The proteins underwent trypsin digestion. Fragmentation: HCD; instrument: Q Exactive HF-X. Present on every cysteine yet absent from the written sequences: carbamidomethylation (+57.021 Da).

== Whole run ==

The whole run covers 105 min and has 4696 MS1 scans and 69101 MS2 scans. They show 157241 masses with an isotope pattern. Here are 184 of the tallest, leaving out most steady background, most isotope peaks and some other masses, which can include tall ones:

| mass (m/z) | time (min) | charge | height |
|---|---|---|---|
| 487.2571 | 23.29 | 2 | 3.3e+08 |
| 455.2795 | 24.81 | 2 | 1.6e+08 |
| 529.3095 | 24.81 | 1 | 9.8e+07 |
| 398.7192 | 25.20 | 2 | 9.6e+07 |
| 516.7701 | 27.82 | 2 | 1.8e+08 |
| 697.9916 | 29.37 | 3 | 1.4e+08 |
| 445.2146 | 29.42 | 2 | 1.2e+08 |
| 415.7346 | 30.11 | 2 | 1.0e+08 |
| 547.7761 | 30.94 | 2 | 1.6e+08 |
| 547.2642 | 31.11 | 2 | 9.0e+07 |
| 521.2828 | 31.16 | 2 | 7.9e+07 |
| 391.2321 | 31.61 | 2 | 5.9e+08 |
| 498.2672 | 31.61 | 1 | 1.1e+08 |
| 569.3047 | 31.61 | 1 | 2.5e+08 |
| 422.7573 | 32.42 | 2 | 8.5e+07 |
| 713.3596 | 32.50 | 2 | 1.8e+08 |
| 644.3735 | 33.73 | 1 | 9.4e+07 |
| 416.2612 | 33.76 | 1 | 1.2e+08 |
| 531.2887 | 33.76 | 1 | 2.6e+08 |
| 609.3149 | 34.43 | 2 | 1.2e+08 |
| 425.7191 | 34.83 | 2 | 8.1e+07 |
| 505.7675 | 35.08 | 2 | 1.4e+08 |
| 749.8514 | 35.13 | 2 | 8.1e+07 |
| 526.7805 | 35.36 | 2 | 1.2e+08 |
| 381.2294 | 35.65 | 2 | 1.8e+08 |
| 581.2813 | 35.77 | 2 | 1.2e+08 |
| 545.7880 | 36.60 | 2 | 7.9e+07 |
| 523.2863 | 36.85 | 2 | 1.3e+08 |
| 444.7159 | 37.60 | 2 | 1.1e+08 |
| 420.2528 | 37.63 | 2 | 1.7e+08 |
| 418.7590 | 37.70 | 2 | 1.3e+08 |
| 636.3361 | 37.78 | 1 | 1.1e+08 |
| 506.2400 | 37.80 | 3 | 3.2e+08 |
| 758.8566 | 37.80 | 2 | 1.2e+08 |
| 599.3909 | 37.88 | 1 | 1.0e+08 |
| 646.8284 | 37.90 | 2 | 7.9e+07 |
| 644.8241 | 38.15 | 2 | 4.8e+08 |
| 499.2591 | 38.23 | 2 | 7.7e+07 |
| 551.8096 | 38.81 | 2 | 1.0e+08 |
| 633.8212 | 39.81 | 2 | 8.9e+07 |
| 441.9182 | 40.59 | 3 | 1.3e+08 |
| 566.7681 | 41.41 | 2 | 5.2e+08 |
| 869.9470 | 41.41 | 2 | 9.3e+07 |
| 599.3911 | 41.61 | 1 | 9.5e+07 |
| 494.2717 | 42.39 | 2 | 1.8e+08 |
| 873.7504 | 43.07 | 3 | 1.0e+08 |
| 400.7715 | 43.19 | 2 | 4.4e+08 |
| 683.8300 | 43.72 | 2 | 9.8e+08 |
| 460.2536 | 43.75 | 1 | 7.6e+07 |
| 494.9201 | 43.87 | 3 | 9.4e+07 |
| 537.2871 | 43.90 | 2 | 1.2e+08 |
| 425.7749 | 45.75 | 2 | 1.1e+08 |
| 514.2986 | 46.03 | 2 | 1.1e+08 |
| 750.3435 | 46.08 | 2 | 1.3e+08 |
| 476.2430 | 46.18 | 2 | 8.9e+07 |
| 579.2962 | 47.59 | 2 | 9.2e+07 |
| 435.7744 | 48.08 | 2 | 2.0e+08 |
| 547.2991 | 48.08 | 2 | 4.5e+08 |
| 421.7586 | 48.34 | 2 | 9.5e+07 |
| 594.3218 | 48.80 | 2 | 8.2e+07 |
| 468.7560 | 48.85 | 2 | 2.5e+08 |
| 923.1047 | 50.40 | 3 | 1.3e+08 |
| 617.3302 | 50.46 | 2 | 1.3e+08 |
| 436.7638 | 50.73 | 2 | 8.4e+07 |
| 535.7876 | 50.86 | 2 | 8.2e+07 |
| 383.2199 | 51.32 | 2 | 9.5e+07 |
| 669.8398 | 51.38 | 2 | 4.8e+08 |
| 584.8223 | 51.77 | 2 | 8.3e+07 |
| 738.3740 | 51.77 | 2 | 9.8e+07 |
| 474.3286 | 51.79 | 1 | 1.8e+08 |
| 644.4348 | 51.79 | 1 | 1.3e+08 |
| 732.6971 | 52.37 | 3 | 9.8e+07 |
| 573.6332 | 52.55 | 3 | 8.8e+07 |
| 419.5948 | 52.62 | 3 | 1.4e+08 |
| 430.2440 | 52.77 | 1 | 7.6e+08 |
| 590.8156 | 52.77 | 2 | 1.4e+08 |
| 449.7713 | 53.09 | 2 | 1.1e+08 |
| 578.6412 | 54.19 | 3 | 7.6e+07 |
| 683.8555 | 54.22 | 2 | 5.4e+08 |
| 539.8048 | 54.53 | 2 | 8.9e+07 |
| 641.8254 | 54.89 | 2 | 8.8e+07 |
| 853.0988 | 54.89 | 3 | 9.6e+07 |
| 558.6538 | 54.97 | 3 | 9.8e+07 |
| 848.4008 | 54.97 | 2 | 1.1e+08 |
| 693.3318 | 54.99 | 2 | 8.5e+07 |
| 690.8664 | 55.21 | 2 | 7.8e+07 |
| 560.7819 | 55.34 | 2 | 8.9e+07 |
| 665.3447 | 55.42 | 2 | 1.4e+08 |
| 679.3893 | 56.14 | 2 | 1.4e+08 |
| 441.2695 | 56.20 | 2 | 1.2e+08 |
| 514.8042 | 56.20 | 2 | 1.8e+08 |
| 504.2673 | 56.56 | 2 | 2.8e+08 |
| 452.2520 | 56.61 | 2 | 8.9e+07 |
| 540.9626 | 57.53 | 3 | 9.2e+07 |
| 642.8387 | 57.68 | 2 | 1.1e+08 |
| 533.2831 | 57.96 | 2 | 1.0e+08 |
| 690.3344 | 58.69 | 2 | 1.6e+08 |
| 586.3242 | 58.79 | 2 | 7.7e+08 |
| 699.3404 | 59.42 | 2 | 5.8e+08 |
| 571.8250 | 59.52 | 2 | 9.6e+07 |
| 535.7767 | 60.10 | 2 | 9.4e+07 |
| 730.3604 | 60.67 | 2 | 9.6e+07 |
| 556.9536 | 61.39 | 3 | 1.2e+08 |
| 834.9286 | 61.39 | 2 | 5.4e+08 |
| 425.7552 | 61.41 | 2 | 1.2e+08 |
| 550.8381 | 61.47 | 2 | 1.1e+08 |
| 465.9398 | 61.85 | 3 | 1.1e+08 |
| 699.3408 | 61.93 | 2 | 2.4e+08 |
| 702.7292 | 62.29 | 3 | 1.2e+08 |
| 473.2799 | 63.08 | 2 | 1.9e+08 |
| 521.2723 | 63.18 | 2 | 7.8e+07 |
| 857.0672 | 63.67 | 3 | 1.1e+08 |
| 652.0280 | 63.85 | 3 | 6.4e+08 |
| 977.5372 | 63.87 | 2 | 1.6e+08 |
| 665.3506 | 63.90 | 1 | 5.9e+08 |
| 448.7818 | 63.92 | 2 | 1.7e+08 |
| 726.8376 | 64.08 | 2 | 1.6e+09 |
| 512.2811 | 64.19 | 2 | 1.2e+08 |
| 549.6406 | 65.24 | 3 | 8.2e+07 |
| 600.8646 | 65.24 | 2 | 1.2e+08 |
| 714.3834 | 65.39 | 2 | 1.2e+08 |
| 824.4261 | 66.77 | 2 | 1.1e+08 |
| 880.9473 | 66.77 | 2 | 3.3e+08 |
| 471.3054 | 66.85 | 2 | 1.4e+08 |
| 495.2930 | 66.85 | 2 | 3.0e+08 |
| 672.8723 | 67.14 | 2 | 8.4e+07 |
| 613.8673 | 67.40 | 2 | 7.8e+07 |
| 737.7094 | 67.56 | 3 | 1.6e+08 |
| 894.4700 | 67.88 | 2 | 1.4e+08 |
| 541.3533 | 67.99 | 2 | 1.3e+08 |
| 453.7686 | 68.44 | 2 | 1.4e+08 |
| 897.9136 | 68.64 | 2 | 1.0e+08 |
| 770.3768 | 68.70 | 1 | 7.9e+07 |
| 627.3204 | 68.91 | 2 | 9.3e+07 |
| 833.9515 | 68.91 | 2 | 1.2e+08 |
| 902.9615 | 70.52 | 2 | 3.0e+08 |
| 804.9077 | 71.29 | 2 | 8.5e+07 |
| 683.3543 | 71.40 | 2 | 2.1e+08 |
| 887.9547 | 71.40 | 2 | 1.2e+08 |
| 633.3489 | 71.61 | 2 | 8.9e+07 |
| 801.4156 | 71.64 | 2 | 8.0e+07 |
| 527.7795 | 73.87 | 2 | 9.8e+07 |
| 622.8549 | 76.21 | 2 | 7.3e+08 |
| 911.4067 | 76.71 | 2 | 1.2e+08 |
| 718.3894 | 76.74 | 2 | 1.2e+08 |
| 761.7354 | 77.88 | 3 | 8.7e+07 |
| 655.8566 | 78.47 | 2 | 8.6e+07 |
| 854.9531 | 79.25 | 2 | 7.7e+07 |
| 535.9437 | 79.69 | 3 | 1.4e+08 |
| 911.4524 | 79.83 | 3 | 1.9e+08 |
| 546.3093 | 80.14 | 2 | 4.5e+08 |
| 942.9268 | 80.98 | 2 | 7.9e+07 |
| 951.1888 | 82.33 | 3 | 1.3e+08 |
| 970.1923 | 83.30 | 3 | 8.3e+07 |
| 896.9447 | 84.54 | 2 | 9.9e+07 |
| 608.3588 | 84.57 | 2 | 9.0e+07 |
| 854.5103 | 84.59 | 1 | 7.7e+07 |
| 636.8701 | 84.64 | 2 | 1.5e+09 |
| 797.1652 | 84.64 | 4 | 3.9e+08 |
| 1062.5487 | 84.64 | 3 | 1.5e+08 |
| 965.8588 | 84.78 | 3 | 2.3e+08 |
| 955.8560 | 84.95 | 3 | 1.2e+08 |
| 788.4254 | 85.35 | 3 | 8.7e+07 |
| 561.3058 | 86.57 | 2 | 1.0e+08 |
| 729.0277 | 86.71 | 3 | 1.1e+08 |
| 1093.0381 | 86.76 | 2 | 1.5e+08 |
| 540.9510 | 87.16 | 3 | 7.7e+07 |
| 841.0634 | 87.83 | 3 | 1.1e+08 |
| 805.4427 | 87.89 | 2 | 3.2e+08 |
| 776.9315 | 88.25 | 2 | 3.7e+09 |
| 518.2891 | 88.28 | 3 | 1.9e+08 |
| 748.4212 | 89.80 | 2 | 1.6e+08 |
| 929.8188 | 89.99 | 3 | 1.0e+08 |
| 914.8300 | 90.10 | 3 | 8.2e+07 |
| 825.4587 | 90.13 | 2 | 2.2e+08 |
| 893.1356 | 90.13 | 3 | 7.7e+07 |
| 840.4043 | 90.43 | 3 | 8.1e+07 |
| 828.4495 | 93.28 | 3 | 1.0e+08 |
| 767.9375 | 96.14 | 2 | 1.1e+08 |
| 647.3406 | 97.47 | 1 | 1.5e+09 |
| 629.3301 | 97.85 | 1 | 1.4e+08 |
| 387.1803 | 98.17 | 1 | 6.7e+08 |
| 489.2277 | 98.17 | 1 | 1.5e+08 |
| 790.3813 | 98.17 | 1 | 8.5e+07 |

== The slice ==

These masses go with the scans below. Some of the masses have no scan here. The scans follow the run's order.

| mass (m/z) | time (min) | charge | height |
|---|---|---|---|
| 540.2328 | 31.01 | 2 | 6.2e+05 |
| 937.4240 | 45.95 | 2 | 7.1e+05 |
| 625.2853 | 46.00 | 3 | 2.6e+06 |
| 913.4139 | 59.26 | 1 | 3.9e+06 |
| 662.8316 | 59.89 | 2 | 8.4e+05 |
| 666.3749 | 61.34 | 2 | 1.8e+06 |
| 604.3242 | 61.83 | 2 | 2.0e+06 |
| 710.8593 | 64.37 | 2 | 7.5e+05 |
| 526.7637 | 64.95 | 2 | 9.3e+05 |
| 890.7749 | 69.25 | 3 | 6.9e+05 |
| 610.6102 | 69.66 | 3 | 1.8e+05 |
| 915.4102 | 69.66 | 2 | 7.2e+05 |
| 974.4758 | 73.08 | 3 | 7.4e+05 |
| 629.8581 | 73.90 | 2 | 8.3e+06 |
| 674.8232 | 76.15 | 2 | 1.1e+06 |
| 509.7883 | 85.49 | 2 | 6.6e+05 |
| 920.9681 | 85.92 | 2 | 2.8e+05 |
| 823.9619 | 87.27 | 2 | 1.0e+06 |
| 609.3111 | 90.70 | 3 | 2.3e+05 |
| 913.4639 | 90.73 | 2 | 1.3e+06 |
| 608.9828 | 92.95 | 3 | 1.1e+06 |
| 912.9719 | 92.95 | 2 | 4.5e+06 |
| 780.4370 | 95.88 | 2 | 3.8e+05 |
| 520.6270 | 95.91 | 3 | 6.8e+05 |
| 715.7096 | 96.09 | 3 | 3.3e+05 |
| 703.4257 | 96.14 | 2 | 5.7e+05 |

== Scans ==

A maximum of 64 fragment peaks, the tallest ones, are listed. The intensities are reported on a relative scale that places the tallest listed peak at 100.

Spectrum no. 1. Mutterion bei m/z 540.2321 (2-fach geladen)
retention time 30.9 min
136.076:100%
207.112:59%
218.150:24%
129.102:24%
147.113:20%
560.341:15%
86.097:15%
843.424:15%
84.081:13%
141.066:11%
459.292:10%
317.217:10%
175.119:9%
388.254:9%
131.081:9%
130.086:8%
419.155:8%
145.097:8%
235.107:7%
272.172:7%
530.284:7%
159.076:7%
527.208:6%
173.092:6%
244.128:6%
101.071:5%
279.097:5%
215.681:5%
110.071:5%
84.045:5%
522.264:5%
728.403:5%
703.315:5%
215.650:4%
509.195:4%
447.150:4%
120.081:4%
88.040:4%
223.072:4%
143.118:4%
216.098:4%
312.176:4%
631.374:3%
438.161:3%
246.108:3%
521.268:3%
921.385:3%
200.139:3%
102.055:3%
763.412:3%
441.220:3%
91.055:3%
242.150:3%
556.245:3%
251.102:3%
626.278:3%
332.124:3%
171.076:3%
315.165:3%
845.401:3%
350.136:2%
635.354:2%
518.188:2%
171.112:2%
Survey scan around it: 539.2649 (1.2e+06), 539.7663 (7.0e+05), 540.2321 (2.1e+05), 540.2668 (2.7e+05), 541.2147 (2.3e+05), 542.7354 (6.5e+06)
Best hit: SAAM(ox)FDEHR (prob. 90%)
Annotation: b2-H2O (141.066); y1 (175.119); a2 (131.081); b2 (159.076); H immonium (110.071); E-H2O immonium (84.045); y5 (703.315); F immonium (120.081); D immonium (88.040); y2 (312.176); y7 (921.385); E immonium (102.055); y3 (441.220); y4 (556.245)

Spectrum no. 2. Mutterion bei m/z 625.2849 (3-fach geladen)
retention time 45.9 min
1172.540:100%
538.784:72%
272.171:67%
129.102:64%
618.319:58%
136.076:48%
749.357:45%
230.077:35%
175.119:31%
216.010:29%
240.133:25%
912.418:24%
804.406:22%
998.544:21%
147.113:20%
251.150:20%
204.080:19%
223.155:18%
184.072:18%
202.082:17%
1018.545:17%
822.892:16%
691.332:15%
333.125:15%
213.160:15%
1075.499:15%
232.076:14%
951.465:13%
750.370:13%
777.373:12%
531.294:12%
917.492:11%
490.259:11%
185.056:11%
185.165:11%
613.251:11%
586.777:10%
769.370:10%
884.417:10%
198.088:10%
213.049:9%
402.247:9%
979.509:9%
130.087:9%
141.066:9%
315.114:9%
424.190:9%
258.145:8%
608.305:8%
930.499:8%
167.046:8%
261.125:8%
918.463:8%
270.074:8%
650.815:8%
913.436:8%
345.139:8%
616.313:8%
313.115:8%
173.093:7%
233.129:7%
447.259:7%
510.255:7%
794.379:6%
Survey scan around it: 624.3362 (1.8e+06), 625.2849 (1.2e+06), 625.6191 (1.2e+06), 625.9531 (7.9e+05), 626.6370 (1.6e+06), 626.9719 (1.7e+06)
Best hit: NDGSAEKPYYMSENLR (prob. 99%)
Annotation: y9 (1172.540); y5 (618.319); Y immonium (136.076); y6 (749.357); b2 (230.077); y1 (175.119); y7 (912.418); a2 (202.082); y14(2+) (822.892); y8 (1075.499); y4 (531.294); y9(2+) (586.777); b2-NH3 (213.049); y3 (402.247); b3-NH3 (270.074); y10(2+) (650.815); internal GSAE (345.139); y13(2+) (794.379)

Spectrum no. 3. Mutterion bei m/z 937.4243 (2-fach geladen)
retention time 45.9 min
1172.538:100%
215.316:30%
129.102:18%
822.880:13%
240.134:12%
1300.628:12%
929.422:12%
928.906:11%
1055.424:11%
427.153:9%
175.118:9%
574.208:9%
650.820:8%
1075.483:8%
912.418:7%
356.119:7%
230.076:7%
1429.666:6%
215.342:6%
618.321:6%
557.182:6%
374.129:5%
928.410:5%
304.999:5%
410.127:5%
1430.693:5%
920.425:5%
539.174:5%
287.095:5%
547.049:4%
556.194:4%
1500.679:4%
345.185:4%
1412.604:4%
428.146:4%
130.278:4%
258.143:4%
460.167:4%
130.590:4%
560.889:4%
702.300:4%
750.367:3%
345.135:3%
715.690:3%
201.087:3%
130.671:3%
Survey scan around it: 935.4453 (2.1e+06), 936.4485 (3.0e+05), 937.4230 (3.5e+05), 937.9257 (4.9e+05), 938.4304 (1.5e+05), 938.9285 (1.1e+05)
The same neutral mass as scan 2, at another charge and at about the same time. Shared peaks include that scan's b2, y1, y5, y7, y8, y9, y10(2+) and y14(2+).
Best hit: NDGSAEKPYYMSENLR (prob. 99%)
Annotation: y9 (1172.538); y14(2+) (822.880); internal EK-H2O (240.134); y10 (1300.628); precursor-NH3(2+) (928.906); b5-H2O (427.153); y1 (175.118); b6 (574.208); y10(2+) (650.820); y8 (1075.483); y7 (912.418); b4-H2O (356.119); b2 (230.076); y11 (1429.666); y5 (618.321); b6-NH3 (557.182); b4 (374.129); precursor-H2O(2+) (928.410); b3 (287.095); b6-H2O (556.194); b5-NH3 (428.146); internal EK (258.143); b7 (702.300); internal AE (201.087)

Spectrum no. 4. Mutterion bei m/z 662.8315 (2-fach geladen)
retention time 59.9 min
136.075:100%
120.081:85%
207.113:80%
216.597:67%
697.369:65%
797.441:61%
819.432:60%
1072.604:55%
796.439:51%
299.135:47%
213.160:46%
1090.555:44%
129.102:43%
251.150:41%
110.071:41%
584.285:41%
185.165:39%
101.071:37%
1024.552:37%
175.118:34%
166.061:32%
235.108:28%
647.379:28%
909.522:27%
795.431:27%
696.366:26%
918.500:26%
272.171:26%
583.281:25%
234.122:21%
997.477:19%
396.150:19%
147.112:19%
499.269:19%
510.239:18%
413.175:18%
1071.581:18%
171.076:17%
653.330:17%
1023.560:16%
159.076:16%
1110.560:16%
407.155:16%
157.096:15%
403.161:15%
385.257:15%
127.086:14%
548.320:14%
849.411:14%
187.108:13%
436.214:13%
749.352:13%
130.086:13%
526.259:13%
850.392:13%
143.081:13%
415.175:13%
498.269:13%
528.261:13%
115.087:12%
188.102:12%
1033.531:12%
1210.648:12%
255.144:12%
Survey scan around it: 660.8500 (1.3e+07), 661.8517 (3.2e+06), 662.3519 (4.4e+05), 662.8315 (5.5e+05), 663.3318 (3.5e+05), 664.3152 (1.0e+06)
Best hit: AYGDVGDVYIPR (prob. 99%)
Annotation: Y immonium (136.075); a2 (207.113); y7 (819.432); y10 (1090.555); y1 (175.118); b2 (235.108); y5 (647.379); y8 (918.500); y2 (272.171); b4 (407.155); y3 (385.257); y4 (548.320); y9 (1033.531); y2-NH3 (255.144)

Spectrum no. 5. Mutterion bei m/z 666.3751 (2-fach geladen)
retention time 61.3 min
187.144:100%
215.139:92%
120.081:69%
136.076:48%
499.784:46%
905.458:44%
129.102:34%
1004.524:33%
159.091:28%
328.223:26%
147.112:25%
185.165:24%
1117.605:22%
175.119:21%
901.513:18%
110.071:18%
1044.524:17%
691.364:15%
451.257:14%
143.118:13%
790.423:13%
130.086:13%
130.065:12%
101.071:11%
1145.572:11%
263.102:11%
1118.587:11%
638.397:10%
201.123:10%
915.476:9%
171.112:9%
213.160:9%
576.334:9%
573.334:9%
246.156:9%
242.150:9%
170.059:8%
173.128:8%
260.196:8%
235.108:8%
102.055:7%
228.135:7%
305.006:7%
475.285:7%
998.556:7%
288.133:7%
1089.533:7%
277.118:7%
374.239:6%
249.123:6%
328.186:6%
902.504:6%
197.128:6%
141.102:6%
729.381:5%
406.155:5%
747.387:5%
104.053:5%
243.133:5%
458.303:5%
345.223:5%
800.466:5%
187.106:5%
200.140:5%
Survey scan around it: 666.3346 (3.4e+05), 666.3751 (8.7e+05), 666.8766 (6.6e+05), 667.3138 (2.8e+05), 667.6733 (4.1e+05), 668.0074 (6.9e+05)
Best hit: TLLVDVDTTQVK (prob. 99%)
Annotation: a2 (187.144); b2 (215.139); y8 (905.458); y1-H2O (129.102); y9 (1004.524); b3 (328.223); y1 (147.112); y10 (1117.605); y6 (691.364); y7 (790.423); y1-NH3 (130.086); Q immonium (101.071); y5 (576.334); y4 (475.285); y3 (374.239); internal LVD (328.186); b2-H2O (197.128)

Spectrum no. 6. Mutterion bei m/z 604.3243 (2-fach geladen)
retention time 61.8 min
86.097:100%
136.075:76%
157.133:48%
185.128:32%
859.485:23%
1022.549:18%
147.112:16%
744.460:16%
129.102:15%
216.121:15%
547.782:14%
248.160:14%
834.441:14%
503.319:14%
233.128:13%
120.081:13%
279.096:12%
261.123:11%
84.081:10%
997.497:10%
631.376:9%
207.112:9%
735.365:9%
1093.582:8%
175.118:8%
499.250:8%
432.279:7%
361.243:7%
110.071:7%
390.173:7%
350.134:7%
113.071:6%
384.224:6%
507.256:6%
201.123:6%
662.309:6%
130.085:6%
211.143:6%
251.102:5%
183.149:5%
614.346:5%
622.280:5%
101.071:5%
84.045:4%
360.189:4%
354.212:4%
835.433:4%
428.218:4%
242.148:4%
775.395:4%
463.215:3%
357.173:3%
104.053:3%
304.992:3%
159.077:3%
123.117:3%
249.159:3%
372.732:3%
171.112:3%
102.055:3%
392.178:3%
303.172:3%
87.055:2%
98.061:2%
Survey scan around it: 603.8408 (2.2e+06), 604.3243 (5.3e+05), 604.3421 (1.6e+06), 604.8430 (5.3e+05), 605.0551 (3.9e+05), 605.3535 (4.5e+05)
Best hit: IPYVLDCSIK (prob. 99%)
Annotation: L/I immonium (86.097); Y immonium (136.075); y1 (147.112); y1-H2O (129.102); y9(2+) (547.782); y7 (834.441); K-NH3 immonium (84.081); y8 (997.497); y6 (735.365); y8(2+) (499.250); y4 (507.256); y1-NH3 (130.085); b2 (211.143); a2 (183.149); y5 (622.280); internal PYV (360.189)
Apparently also in the isolation window: LAYDLQAAITK, 2+, precursor 603.84. Ions: b2 (185.128); y2 (248.160); y3 (361.243); y4 (432.279); b4 (463.215); y5 (503.319); y6 (631.376); y7 (744.460); b7 (775.395); y8 (859.485); y9 (1022.549); y10 (1093.582)

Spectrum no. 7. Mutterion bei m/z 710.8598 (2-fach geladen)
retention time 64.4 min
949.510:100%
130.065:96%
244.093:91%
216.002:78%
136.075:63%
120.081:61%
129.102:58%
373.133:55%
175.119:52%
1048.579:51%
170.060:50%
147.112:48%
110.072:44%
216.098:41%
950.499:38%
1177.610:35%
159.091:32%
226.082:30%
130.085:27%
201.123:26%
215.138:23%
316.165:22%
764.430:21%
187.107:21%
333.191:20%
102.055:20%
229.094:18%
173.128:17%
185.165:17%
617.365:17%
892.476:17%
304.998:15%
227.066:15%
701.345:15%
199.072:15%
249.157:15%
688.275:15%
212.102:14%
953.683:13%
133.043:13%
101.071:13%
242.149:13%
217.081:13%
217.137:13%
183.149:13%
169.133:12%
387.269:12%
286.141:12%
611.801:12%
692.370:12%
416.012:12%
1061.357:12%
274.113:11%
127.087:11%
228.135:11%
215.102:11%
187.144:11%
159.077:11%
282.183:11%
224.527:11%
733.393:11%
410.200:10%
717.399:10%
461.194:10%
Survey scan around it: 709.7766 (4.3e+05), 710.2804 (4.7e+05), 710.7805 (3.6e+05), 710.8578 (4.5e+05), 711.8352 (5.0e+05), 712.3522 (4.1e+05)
Best hit: NEEVGQFTELVR (prob. 99%)
Annotation: y8 (949.510); b2 (244.093); F immonium (120.081); b3 (373.133); y1 (175.119); y9 (1048.579); a2 (216.098); y10 (1177.610); b2-H2O (226.082); y6 (764.430); E immonium (102.055); y5 (617.365); y7 (892.476); b2-NH3 (227.066); Q immonium (101.071); y3 (387.269); internal EVG (286.141)

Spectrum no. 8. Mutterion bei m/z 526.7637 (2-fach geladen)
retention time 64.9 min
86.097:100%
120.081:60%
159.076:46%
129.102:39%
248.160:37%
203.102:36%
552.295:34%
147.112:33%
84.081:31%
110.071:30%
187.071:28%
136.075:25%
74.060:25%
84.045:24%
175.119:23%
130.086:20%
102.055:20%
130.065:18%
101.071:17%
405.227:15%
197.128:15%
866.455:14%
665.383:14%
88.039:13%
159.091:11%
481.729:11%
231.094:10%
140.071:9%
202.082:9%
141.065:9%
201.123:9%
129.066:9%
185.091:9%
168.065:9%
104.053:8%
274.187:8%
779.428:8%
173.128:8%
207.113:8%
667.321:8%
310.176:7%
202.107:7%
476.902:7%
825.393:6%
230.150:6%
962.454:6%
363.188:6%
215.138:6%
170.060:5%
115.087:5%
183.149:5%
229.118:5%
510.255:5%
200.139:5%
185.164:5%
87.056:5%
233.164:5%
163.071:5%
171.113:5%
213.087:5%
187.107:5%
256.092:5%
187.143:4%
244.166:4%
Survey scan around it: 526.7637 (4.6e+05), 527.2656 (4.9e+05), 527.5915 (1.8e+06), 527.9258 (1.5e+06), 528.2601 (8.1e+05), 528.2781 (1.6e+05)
Best hit: DASNLFMVR (prob. 99%)
Annotation: L/I immonium (86.097); F immonium (120.081); a2 (159.076); y4 (552.295); b2 (187.071); y1 (175.119); y3 (405.227); y7 (866.455); y5 (665.383); a1 (88.039); M immonium (104.053); y2 (274.187); y6 (779.428); N immonium (87.056); b3-H2O (256.092)

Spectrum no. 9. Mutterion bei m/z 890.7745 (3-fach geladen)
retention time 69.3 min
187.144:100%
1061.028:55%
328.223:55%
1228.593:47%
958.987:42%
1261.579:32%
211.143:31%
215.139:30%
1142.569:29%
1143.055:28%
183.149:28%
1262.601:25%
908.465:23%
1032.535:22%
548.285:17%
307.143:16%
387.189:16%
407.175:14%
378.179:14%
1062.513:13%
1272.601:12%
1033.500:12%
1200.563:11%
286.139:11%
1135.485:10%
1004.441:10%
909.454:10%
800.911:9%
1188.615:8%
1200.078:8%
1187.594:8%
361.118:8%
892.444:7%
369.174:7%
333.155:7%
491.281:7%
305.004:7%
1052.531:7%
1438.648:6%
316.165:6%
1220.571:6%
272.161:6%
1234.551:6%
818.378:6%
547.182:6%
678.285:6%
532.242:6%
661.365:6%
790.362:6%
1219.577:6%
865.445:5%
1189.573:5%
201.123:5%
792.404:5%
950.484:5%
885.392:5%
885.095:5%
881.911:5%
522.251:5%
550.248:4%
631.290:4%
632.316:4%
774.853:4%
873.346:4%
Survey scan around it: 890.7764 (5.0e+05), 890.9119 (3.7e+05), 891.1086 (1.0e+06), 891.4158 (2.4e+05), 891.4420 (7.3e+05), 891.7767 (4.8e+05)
Best hit: TLGDYGFTSQTARPQSPAMIGLACK (prob. 99%)
Annotation: a2 (187.144); y20(2+) (1061.028); y23(2+) (1228.593); y18(2+) (958.987); b2 (215.139); y21(2+) (1142.569); b24(2+) (1262.601); y17(2+) (908.465); y19(2+) (1032.535); y5 (548.285); y2 (307.143); b4 (387.189); y3 (378.179); internal LGD (286.139); y15(2+) (800.911); y22(2+) (1200.078); b4-H2O (369.174); y20-NH3(2+) (1052.531); b3 (272.161); b5-H2O (532.242); y6 (661.365); y23-H2O(2+) (1219.577); y7 (792.404); y18-NH3(2+) (950.484); precursor-NH3(3+) (885.095); b5 (550.248)

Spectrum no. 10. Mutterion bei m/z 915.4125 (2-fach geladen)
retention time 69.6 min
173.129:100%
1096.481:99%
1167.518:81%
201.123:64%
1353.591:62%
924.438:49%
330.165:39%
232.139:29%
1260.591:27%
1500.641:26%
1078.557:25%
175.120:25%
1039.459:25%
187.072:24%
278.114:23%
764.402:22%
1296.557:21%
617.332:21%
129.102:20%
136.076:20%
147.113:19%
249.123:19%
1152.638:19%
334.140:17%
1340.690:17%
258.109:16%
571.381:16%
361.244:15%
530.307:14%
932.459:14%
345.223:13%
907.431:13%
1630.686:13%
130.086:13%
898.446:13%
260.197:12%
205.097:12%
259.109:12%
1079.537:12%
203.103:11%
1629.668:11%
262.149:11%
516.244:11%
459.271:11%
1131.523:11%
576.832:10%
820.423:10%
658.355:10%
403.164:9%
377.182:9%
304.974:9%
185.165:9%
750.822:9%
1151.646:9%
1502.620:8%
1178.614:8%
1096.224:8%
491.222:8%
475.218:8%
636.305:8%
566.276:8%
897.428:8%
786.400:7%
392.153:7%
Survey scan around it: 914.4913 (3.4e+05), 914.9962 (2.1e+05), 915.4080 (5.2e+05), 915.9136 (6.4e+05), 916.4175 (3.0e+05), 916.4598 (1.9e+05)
Best hit: SIEFGEAGDCFSANLGR (prob. 99%)
Annotation: a2 (173.129); y10 (1096.481); y11 (1167.518); b2 (201.123); y13 (1353.591); y8 (924.438); b3 (330.165); y2 (232.139); y14 (1500.641); y1 (175.120); y9 (1039.459); internal GE (187.072); y7 (764.402); y12 (1296.557); y6 (617.332); internal EFG (334.140); internal GEA (258.109); y5 (530.307); y3 (345.223); y15 M+1 (1630.686); internal FG (205.097); y15 (1629.668); b5-H2O (516.244); y4 (459.271); y14(2+) (750.822)

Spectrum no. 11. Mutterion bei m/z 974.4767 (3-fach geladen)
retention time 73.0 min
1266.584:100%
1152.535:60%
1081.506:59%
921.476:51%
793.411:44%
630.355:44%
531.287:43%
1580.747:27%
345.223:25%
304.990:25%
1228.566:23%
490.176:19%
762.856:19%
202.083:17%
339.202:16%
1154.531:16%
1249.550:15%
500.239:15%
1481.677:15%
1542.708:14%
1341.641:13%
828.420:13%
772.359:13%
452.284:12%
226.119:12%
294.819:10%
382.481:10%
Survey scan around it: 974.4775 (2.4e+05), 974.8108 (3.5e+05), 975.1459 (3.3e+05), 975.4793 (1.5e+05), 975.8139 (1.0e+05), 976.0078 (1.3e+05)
Best hit: DGTDTSQGKPQLISNINACQYVADAVR (prob. 90%)
Annotation: y11 (1266.584); y10 (1152.535); y9 (1081.506); y8 (921.476); y7 (793.411); y6 (630.355); y5 (531.287); y14 (1580.747); y3 (345.223); b12 (1228.566); b5 (490.176); b15-H2O(2+) (762.856); internal SN (202.083); internal PQL (339.202); y11-NH3 (1249.550); b16(2+) (828.420); internal PQLI (452.284); internal PQ (226.119)

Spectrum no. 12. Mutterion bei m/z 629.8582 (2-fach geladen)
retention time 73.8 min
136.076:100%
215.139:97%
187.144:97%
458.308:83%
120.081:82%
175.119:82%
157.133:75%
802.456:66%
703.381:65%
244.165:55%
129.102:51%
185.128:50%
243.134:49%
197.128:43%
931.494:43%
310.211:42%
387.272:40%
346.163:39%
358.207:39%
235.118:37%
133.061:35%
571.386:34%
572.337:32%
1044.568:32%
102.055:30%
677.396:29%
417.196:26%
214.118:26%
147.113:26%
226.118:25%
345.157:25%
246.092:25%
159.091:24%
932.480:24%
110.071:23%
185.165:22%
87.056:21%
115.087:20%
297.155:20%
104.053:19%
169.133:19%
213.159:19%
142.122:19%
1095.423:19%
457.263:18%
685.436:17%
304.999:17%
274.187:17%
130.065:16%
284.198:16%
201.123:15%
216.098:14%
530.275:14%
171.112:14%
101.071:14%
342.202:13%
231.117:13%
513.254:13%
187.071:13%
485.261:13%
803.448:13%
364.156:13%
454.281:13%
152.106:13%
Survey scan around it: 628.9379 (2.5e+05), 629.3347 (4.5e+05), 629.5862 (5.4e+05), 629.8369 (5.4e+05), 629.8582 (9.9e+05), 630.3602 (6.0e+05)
Best hit: LTLEVMTLNPK (prob. 99%)
Annotation: b2 (215.139); a2 (187.144); y7 (802.456); y6 (703.381); y2 (244.165); y1-H2O (129.102); b2-H2O (197.128); y8 (931.494); b3-H2O (310.211); y3 (358.207); y5 (572.337); y9 (1044.568); E immonium (102.055); y1 (147.113); N immonium (87.056); M immonium (104.053); b4 (457.263); internal LEV (342.202)

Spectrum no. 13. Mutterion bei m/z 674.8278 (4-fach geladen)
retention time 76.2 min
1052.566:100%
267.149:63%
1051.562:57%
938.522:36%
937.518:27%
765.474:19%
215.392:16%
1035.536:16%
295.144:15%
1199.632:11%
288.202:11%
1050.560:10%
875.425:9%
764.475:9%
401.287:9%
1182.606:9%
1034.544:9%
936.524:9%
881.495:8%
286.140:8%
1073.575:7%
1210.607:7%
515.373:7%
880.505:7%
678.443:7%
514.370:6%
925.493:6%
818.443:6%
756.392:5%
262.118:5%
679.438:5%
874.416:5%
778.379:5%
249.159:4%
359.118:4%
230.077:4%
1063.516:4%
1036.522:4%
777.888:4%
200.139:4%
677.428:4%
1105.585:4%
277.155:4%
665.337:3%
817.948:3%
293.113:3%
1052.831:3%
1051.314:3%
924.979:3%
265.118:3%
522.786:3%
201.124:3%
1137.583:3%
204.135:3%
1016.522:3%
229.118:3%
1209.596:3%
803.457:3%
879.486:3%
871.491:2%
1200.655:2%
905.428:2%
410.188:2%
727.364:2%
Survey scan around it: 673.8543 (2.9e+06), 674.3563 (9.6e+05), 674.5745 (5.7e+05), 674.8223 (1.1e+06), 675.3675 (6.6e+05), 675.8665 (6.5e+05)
Best hit: YEELLTIDYTFDFPQHHDIIGK at M+2 (prob. 25%); or something else (prob. 75%)
Annotation: y13(2+) (777.888); b2 (293.113); a2 (265.118); y9(2+) (522.786); y2 (204.135); y12(2+) (727.364)

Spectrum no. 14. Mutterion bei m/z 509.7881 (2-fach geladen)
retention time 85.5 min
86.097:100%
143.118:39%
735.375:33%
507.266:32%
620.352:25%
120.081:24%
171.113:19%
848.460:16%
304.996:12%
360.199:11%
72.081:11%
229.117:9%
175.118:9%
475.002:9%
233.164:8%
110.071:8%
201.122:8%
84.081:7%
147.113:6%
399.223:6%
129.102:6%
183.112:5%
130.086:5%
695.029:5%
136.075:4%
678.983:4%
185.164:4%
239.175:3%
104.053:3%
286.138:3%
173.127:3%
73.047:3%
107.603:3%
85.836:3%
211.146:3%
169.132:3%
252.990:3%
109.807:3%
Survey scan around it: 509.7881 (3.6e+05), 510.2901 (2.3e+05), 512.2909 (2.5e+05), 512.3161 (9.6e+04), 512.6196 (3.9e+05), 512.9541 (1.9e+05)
Best hit: GLLDLFANR (prob. 99%)
Annotation: L/I immonium (86.097); a2 (143.118); y6 (735.375); y4 (507.266); y5 (620.352); F immonium (120.081); b2 (171.113); y7 (848.460); y3 (360.199); internal LD (229.117); y1 (175.118); internal LD-CO (201.122); b4 (399.223)

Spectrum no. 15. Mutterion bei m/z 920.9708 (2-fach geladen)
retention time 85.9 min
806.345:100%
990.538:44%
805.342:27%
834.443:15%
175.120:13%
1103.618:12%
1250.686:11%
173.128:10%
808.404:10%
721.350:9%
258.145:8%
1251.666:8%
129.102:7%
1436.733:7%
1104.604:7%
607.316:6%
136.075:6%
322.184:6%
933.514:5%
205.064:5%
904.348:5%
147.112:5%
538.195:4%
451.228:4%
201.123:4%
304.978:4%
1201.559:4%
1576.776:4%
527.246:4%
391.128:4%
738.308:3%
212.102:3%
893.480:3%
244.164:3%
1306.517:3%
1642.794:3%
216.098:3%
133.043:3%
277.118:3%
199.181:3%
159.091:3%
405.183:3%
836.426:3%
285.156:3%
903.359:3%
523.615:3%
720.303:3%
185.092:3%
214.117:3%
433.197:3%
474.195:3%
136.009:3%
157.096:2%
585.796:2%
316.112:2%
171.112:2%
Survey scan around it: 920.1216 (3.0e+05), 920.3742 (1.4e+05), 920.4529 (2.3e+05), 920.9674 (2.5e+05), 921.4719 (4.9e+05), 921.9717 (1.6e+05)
Best hit: TVGM(ox)GEFIGVLNGVEFR (prob. 99%)
Annotation: y9 (990.538); y7 (834.443); y1 (175.120); y10 (1103.618); y11 (1250.686); a2 (173.128); y6 (721.350); b3 (258.145); y13 (1436.733); y5 (607.316); y2 (322.184); y8 (933.514); y3 (451.228); b2 (201.123); b6-CH4SO (527.246); internal GM(ox)GE (391.128); b7 (738.308); b4 (405.183); internal LNG (285.156); b7-H2O (720.303)

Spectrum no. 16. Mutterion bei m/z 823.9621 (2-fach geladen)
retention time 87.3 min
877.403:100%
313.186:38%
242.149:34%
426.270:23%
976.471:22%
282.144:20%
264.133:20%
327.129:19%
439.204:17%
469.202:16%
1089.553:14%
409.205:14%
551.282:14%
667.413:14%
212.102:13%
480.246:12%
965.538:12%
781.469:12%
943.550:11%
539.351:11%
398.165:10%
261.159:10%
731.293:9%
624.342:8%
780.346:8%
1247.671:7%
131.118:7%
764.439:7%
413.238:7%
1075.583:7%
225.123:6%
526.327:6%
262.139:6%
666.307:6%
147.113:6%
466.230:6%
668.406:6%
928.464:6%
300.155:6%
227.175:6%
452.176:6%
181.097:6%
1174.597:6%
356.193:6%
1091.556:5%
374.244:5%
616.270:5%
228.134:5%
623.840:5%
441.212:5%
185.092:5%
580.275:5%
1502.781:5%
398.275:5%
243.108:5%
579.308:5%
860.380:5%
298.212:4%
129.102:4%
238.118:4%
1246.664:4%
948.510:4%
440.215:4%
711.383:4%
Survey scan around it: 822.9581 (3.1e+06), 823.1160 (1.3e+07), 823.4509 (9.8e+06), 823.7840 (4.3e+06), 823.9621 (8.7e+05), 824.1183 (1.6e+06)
Best hit: IFLVFVTGPAAASPEK (prob. 55%); or something else (prob. 45%)
Annotation: b2 (261.159); y1 (147.113); y10 (928.464); y12 (1174.597); b3 (374.244); y1-H2O (129.102)

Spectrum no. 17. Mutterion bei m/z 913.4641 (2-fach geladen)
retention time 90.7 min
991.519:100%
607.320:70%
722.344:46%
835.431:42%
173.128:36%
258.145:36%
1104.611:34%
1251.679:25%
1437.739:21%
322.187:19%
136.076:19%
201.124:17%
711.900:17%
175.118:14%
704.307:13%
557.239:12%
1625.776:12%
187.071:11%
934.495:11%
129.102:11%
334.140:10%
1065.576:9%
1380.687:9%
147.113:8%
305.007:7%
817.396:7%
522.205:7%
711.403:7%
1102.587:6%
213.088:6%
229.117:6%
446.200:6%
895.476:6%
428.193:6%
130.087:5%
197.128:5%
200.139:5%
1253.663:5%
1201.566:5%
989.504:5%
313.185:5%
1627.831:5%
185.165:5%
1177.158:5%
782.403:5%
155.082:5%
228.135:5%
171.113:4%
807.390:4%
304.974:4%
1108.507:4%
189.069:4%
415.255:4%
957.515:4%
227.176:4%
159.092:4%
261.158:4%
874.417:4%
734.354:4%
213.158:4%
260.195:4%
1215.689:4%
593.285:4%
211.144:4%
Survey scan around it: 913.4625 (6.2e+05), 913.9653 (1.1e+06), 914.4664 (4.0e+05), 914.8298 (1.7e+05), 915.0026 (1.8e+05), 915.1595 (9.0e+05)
Against scan 15, this peptide measures about 15.01 Da lighter. Shared peaks include that scan's b2, b3, y1, y2 and y5.
Best hit: TVGMGEFIGVLN(deam)GVEFR (prob. 99%)
Annotation: y9 (991.519); y5 (607.320); y6 (722.344); y7 (835.431); a2 (173.128); b3 (258.145); y10 (1104.611); y11 (1251.679); y13 (1437.739); y2 (322.187); b2 (201.124); y1 (175.118); b7-H2O (704.307); b6-H2O (557.239); y15 (1625.776); internal GE (187.071); y8 (934.495); internal GEF (334.140); b8-H2O (817.396); internal LN(deam) (229.117); b5 (446.200); b5-H2O (428.193); internal VL-CO (185.165); internal IG (171.113); internal GM (189.069); internal FI (261.158); b9-H2O (874.417); internal VL (213.158)

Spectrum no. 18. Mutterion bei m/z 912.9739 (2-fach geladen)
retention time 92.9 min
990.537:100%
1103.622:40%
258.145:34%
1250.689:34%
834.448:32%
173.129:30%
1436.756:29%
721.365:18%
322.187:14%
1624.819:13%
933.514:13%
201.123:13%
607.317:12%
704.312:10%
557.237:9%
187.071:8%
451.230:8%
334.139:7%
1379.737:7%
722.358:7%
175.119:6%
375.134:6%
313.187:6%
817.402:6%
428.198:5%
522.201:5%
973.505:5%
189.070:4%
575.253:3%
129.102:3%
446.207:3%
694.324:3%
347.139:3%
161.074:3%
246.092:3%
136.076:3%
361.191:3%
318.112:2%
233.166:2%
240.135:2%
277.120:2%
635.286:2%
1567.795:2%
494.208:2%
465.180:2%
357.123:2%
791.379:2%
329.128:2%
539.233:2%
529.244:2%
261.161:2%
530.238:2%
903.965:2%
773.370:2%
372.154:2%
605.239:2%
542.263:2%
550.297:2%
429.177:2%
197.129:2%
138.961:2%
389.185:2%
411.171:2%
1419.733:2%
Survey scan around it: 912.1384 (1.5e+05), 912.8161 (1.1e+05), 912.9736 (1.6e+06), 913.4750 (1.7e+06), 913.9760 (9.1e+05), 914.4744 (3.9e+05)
Against scan 17, this peptide measures about 0.98 Da lighter. The peaks in common include that scan's b2, b3, b5, y1, y2 and y5. Moved by the same mass: that scan's y6 to 721.365, y7 to 834.448, y8 to 933.514, y9 to 990.537, y10 to 1103.622.
Best hit: TVGMGEFIGVLNGVEFR (prob. 99%)
Annotation: y9 (990.537); y10 (1103.622); b3 (258.145); y11 (1250.689); y7 (834.448); a2 (173.129); y13 (1436.756); y6 (721.365); y2 (322.187); y15 (1624.819); y8 (933.514); b2 (201.123); y5 (607.317); b7-H2O (704.312); b6-H2O (557.237); internal GE (187.071); y3 (451.230); internal GEF (334.139); y12 (1379.737); y1 (175.119); internal GMGE (375.134); b5-H2O (428.198); y9-NH3 (973.505); internal GM (189.070); b6 (575.253); b5 (446.207); internal GM-CO (161.074); internal GMG (246.092); a4 (361.191); internal MGE (318.112); internal FI-CO (233.166); b3-H2O (240.135); internal EF (277.120); y14 (1567.795); internal MGEF (465.180); internal FI (261.161); precursor-H2O(2+) (903.965); y4 (550.297); b4 (389.185); y13-NH3 (1419.733)

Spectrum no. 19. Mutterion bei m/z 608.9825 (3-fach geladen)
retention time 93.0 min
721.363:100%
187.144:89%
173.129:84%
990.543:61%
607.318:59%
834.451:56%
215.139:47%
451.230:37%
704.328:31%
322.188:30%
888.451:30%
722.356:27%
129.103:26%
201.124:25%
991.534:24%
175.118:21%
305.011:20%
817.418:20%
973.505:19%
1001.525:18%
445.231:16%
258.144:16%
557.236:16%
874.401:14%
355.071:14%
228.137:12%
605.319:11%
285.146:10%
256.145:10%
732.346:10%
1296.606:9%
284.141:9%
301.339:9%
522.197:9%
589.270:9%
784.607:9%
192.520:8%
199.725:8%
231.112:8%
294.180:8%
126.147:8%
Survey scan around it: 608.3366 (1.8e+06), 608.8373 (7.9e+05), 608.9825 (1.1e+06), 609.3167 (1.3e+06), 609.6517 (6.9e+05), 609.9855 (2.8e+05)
Same neutral mass as scan 18, at another charge and at about the same time. Recurring here: that scan's b3, y1, y2, y3, y5, y6, y7 and y9.
Best hit: TVGMGEFIGVLNGVEFR (prob. 99%)
Annotation: y6 (721.363); a2 (173.129); y9 (990.543); y5 (607.318); y7 (834.451); y3 (451.230); y6-NH3 (704.328); y2 (322.188); b2 (201.124); y1 (175.118); y7-NH3 (817.418); y9-NH3 (973.505); b3 (258.144); b6-H2O (557.236); b9-H2O (874.401); internal LN (228.137)

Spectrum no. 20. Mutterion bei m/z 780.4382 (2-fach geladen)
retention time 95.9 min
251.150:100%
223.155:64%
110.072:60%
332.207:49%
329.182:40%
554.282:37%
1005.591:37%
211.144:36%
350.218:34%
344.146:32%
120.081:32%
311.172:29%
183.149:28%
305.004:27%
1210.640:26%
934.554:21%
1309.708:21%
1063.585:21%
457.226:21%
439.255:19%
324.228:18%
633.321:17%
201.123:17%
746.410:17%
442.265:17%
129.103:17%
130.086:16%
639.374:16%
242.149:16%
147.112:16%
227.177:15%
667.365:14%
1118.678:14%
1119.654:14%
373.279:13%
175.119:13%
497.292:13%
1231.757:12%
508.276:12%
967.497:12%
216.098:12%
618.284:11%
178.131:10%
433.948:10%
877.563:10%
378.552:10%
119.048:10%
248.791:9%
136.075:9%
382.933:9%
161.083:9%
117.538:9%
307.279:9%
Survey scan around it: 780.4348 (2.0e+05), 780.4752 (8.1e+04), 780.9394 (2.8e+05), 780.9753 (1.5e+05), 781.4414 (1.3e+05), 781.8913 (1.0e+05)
Best hit: HLVFPLMEFLSVK (prob. 90%)
Annotation: b2 (251.150); a2 (223.155); H immonium (110.072); b3-H2O (332.207); b3 (350.218); F immonium (120.081); y10 (1210.640); y11 (1309.708); y9 (1063.585); y1-H2O (129.103); y1-NH3 (130.086); y1 (147.112); b4 (497.292); b8 (967.497)

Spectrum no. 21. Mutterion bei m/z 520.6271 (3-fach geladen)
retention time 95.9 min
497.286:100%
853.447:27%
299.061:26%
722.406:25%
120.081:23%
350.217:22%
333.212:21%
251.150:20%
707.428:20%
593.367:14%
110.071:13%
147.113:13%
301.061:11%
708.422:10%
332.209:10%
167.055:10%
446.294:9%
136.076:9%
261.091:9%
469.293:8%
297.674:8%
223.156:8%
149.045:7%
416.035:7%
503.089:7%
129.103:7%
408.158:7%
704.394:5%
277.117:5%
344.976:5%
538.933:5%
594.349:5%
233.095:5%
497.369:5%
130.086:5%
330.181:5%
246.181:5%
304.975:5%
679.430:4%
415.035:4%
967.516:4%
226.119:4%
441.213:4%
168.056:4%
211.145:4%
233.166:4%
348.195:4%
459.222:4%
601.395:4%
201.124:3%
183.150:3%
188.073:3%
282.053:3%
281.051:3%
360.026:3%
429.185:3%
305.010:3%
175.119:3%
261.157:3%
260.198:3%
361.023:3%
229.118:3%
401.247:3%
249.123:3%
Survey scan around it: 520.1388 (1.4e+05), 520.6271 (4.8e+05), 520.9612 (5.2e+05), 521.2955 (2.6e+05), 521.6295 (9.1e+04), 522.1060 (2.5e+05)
The same neutral mass as scan 20, at another charge and at about the same time. Recurring here: that scan's b2, b3, b4, b8 and y1.
Best hit: HLVFPLMEFLSVK (prob. 99%)
Annotation: b4 (497.286); y7 (853.447); y6 (722.406); F immonium (120.081); b3 (350.217); y3 (333.212); b2 (251.150); b6 (707.428); y5 (593.367); H immonium (110.071); y1 (147.113); b3-H2O (332.209); y4 (446.294); internal ME (261.091); a4 (469.293); b5(2+) (297.674); a2 (223.156); y1-H2O (129.103); internal MEF (408.158); y6-H2O (704.394); internal EF (277.117); internal ME-CO (233.095); y1-NH3 (130.086); y2 (246.181); a6 (679.430); b8 (967.516); internal PL (211.145); internal FL-CO (233.166); internal LS (201.124); internal PL-CO (183.150); internal FL (261.157); internal EF-CO (249.123)

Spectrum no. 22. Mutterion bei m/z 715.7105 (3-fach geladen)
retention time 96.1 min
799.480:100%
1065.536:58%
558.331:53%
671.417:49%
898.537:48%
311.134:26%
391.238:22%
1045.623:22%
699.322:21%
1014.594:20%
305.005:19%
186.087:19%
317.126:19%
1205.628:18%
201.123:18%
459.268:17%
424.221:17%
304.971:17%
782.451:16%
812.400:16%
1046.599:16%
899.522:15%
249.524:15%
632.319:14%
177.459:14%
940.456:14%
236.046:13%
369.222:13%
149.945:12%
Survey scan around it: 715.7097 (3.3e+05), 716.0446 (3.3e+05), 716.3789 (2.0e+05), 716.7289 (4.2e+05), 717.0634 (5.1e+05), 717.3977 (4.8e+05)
Best hit: QAQLEELQCFVQLVNGLR (prob. 99%)
Annotation: y7 (799.480); y5 (558.331); y6 (671.417); y8 (898.537); b3-NH3 (311.134); y9 (1045.623); b6 (699.322); y10 (1205.628); y4 (459.268); b4-NH3 (424.221); y7-NH3 (782.451); b7 (812.400); b8 (940.456)

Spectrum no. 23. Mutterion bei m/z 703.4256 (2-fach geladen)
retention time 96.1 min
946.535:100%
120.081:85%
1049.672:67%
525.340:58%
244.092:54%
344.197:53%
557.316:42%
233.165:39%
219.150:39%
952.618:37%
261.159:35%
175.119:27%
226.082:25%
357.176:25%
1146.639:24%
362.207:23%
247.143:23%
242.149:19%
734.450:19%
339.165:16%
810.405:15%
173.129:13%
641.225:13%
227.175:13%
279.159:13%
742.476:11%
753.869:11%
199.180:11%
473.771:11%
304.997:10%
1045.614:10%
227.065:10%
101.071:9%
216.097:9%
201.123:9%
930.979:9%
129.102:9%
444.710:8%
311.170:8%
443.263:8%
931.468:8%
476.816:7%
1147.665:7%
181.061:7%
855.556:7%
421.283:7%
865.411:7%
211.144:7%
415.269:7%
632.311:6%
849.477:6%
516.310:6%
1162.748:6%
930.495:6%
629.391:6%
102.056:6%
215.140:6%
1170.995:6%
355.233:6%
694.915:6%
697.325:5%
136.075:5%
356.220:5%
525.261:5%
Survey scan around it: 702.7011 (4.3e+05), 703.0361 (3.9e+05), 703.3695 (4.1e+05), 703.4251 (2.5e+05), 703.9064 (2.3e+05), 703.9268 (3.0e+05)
Best hit: QDIPPLLLILDR (prob. 99%)
Annotation: y9 (1049.672); y9(2+) (525.340); b2 (244.092); y8 (952.618); y1 (175.119); b2-H2O (226.082); b3 (357.176); b3-H2O (339.165); y6 (742.476); b2-NH3 (227.065); a1 (101.071); a2 (216.097); y8(2+) (476.816); y7 (855.556); y4 (516.310); y10 (1162.748); y5 (629.391); precursor-NH3(2+) (694.915)

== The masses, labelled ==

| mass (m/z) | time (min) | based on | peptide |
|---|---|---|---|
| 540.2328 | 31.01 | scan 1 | SAAM(ox)FDEHR |
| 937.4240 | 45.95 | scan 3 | NDGSAEKPYYMSENLR |
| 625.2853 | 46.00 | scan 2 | NDGSAEKPYYMSENLR |
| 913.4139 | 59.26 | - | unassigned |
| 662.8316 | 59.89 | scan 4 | AYGDVGDVYIPR |
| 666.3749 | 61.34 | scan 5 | TLLVDVDTTQVK |
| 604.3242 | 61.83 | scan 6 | IPYVLDCSIK |
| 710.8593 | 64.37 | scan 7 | NEEVGQFTELVR |
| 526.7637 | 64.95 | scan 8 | DASNLFMVR |
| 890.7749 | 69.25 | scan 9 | TLGDYGFTSQTARPQSPAMIGLACK |
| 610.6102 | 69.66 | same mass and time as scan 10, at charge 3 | SIEFGEAGDCFSANLGR |
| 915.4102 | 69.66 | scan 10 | SIEFGEAGDCFSANLGR |
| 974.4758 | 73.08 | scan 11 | DGTDTSQGKPQLISNINACQYVADAVR |
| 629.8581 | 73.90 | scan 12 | LTLEVMTLNPK |
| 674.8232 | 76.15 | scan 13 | YEELLTIDYTFDFPQHHDIIGK at M+2 (only a guess) |
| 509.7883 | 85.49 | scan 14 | GLLDLFANR |
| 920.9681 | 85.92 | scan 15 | TVGM(ox)GEFIGVLNGVEFR |
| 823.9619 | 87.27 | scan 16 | IFLVFVTGPAAASPEK (uncertain) |
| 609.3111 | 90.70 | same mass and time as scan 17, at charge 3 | TVGMGEFIGVLN(deam)GVEFR |
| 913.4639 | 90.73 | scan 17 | TVGMGEFIGVLN(deam)GVEFR |
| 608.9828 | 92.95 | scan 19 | TVGMGEFIGVLNGVEFR |
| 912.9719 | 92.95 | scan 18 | TVGMGEFIGVLNGVEFR |
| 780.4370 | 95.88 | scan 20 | HLVFPLMEFLSVK |
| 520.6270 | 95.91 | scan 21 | HLVFPLMEFLSVK |
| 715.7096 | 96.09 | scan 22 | QAQLEELQCFVQLVNGLR |
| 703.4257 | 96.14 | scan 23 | QDIPPLLLILDR |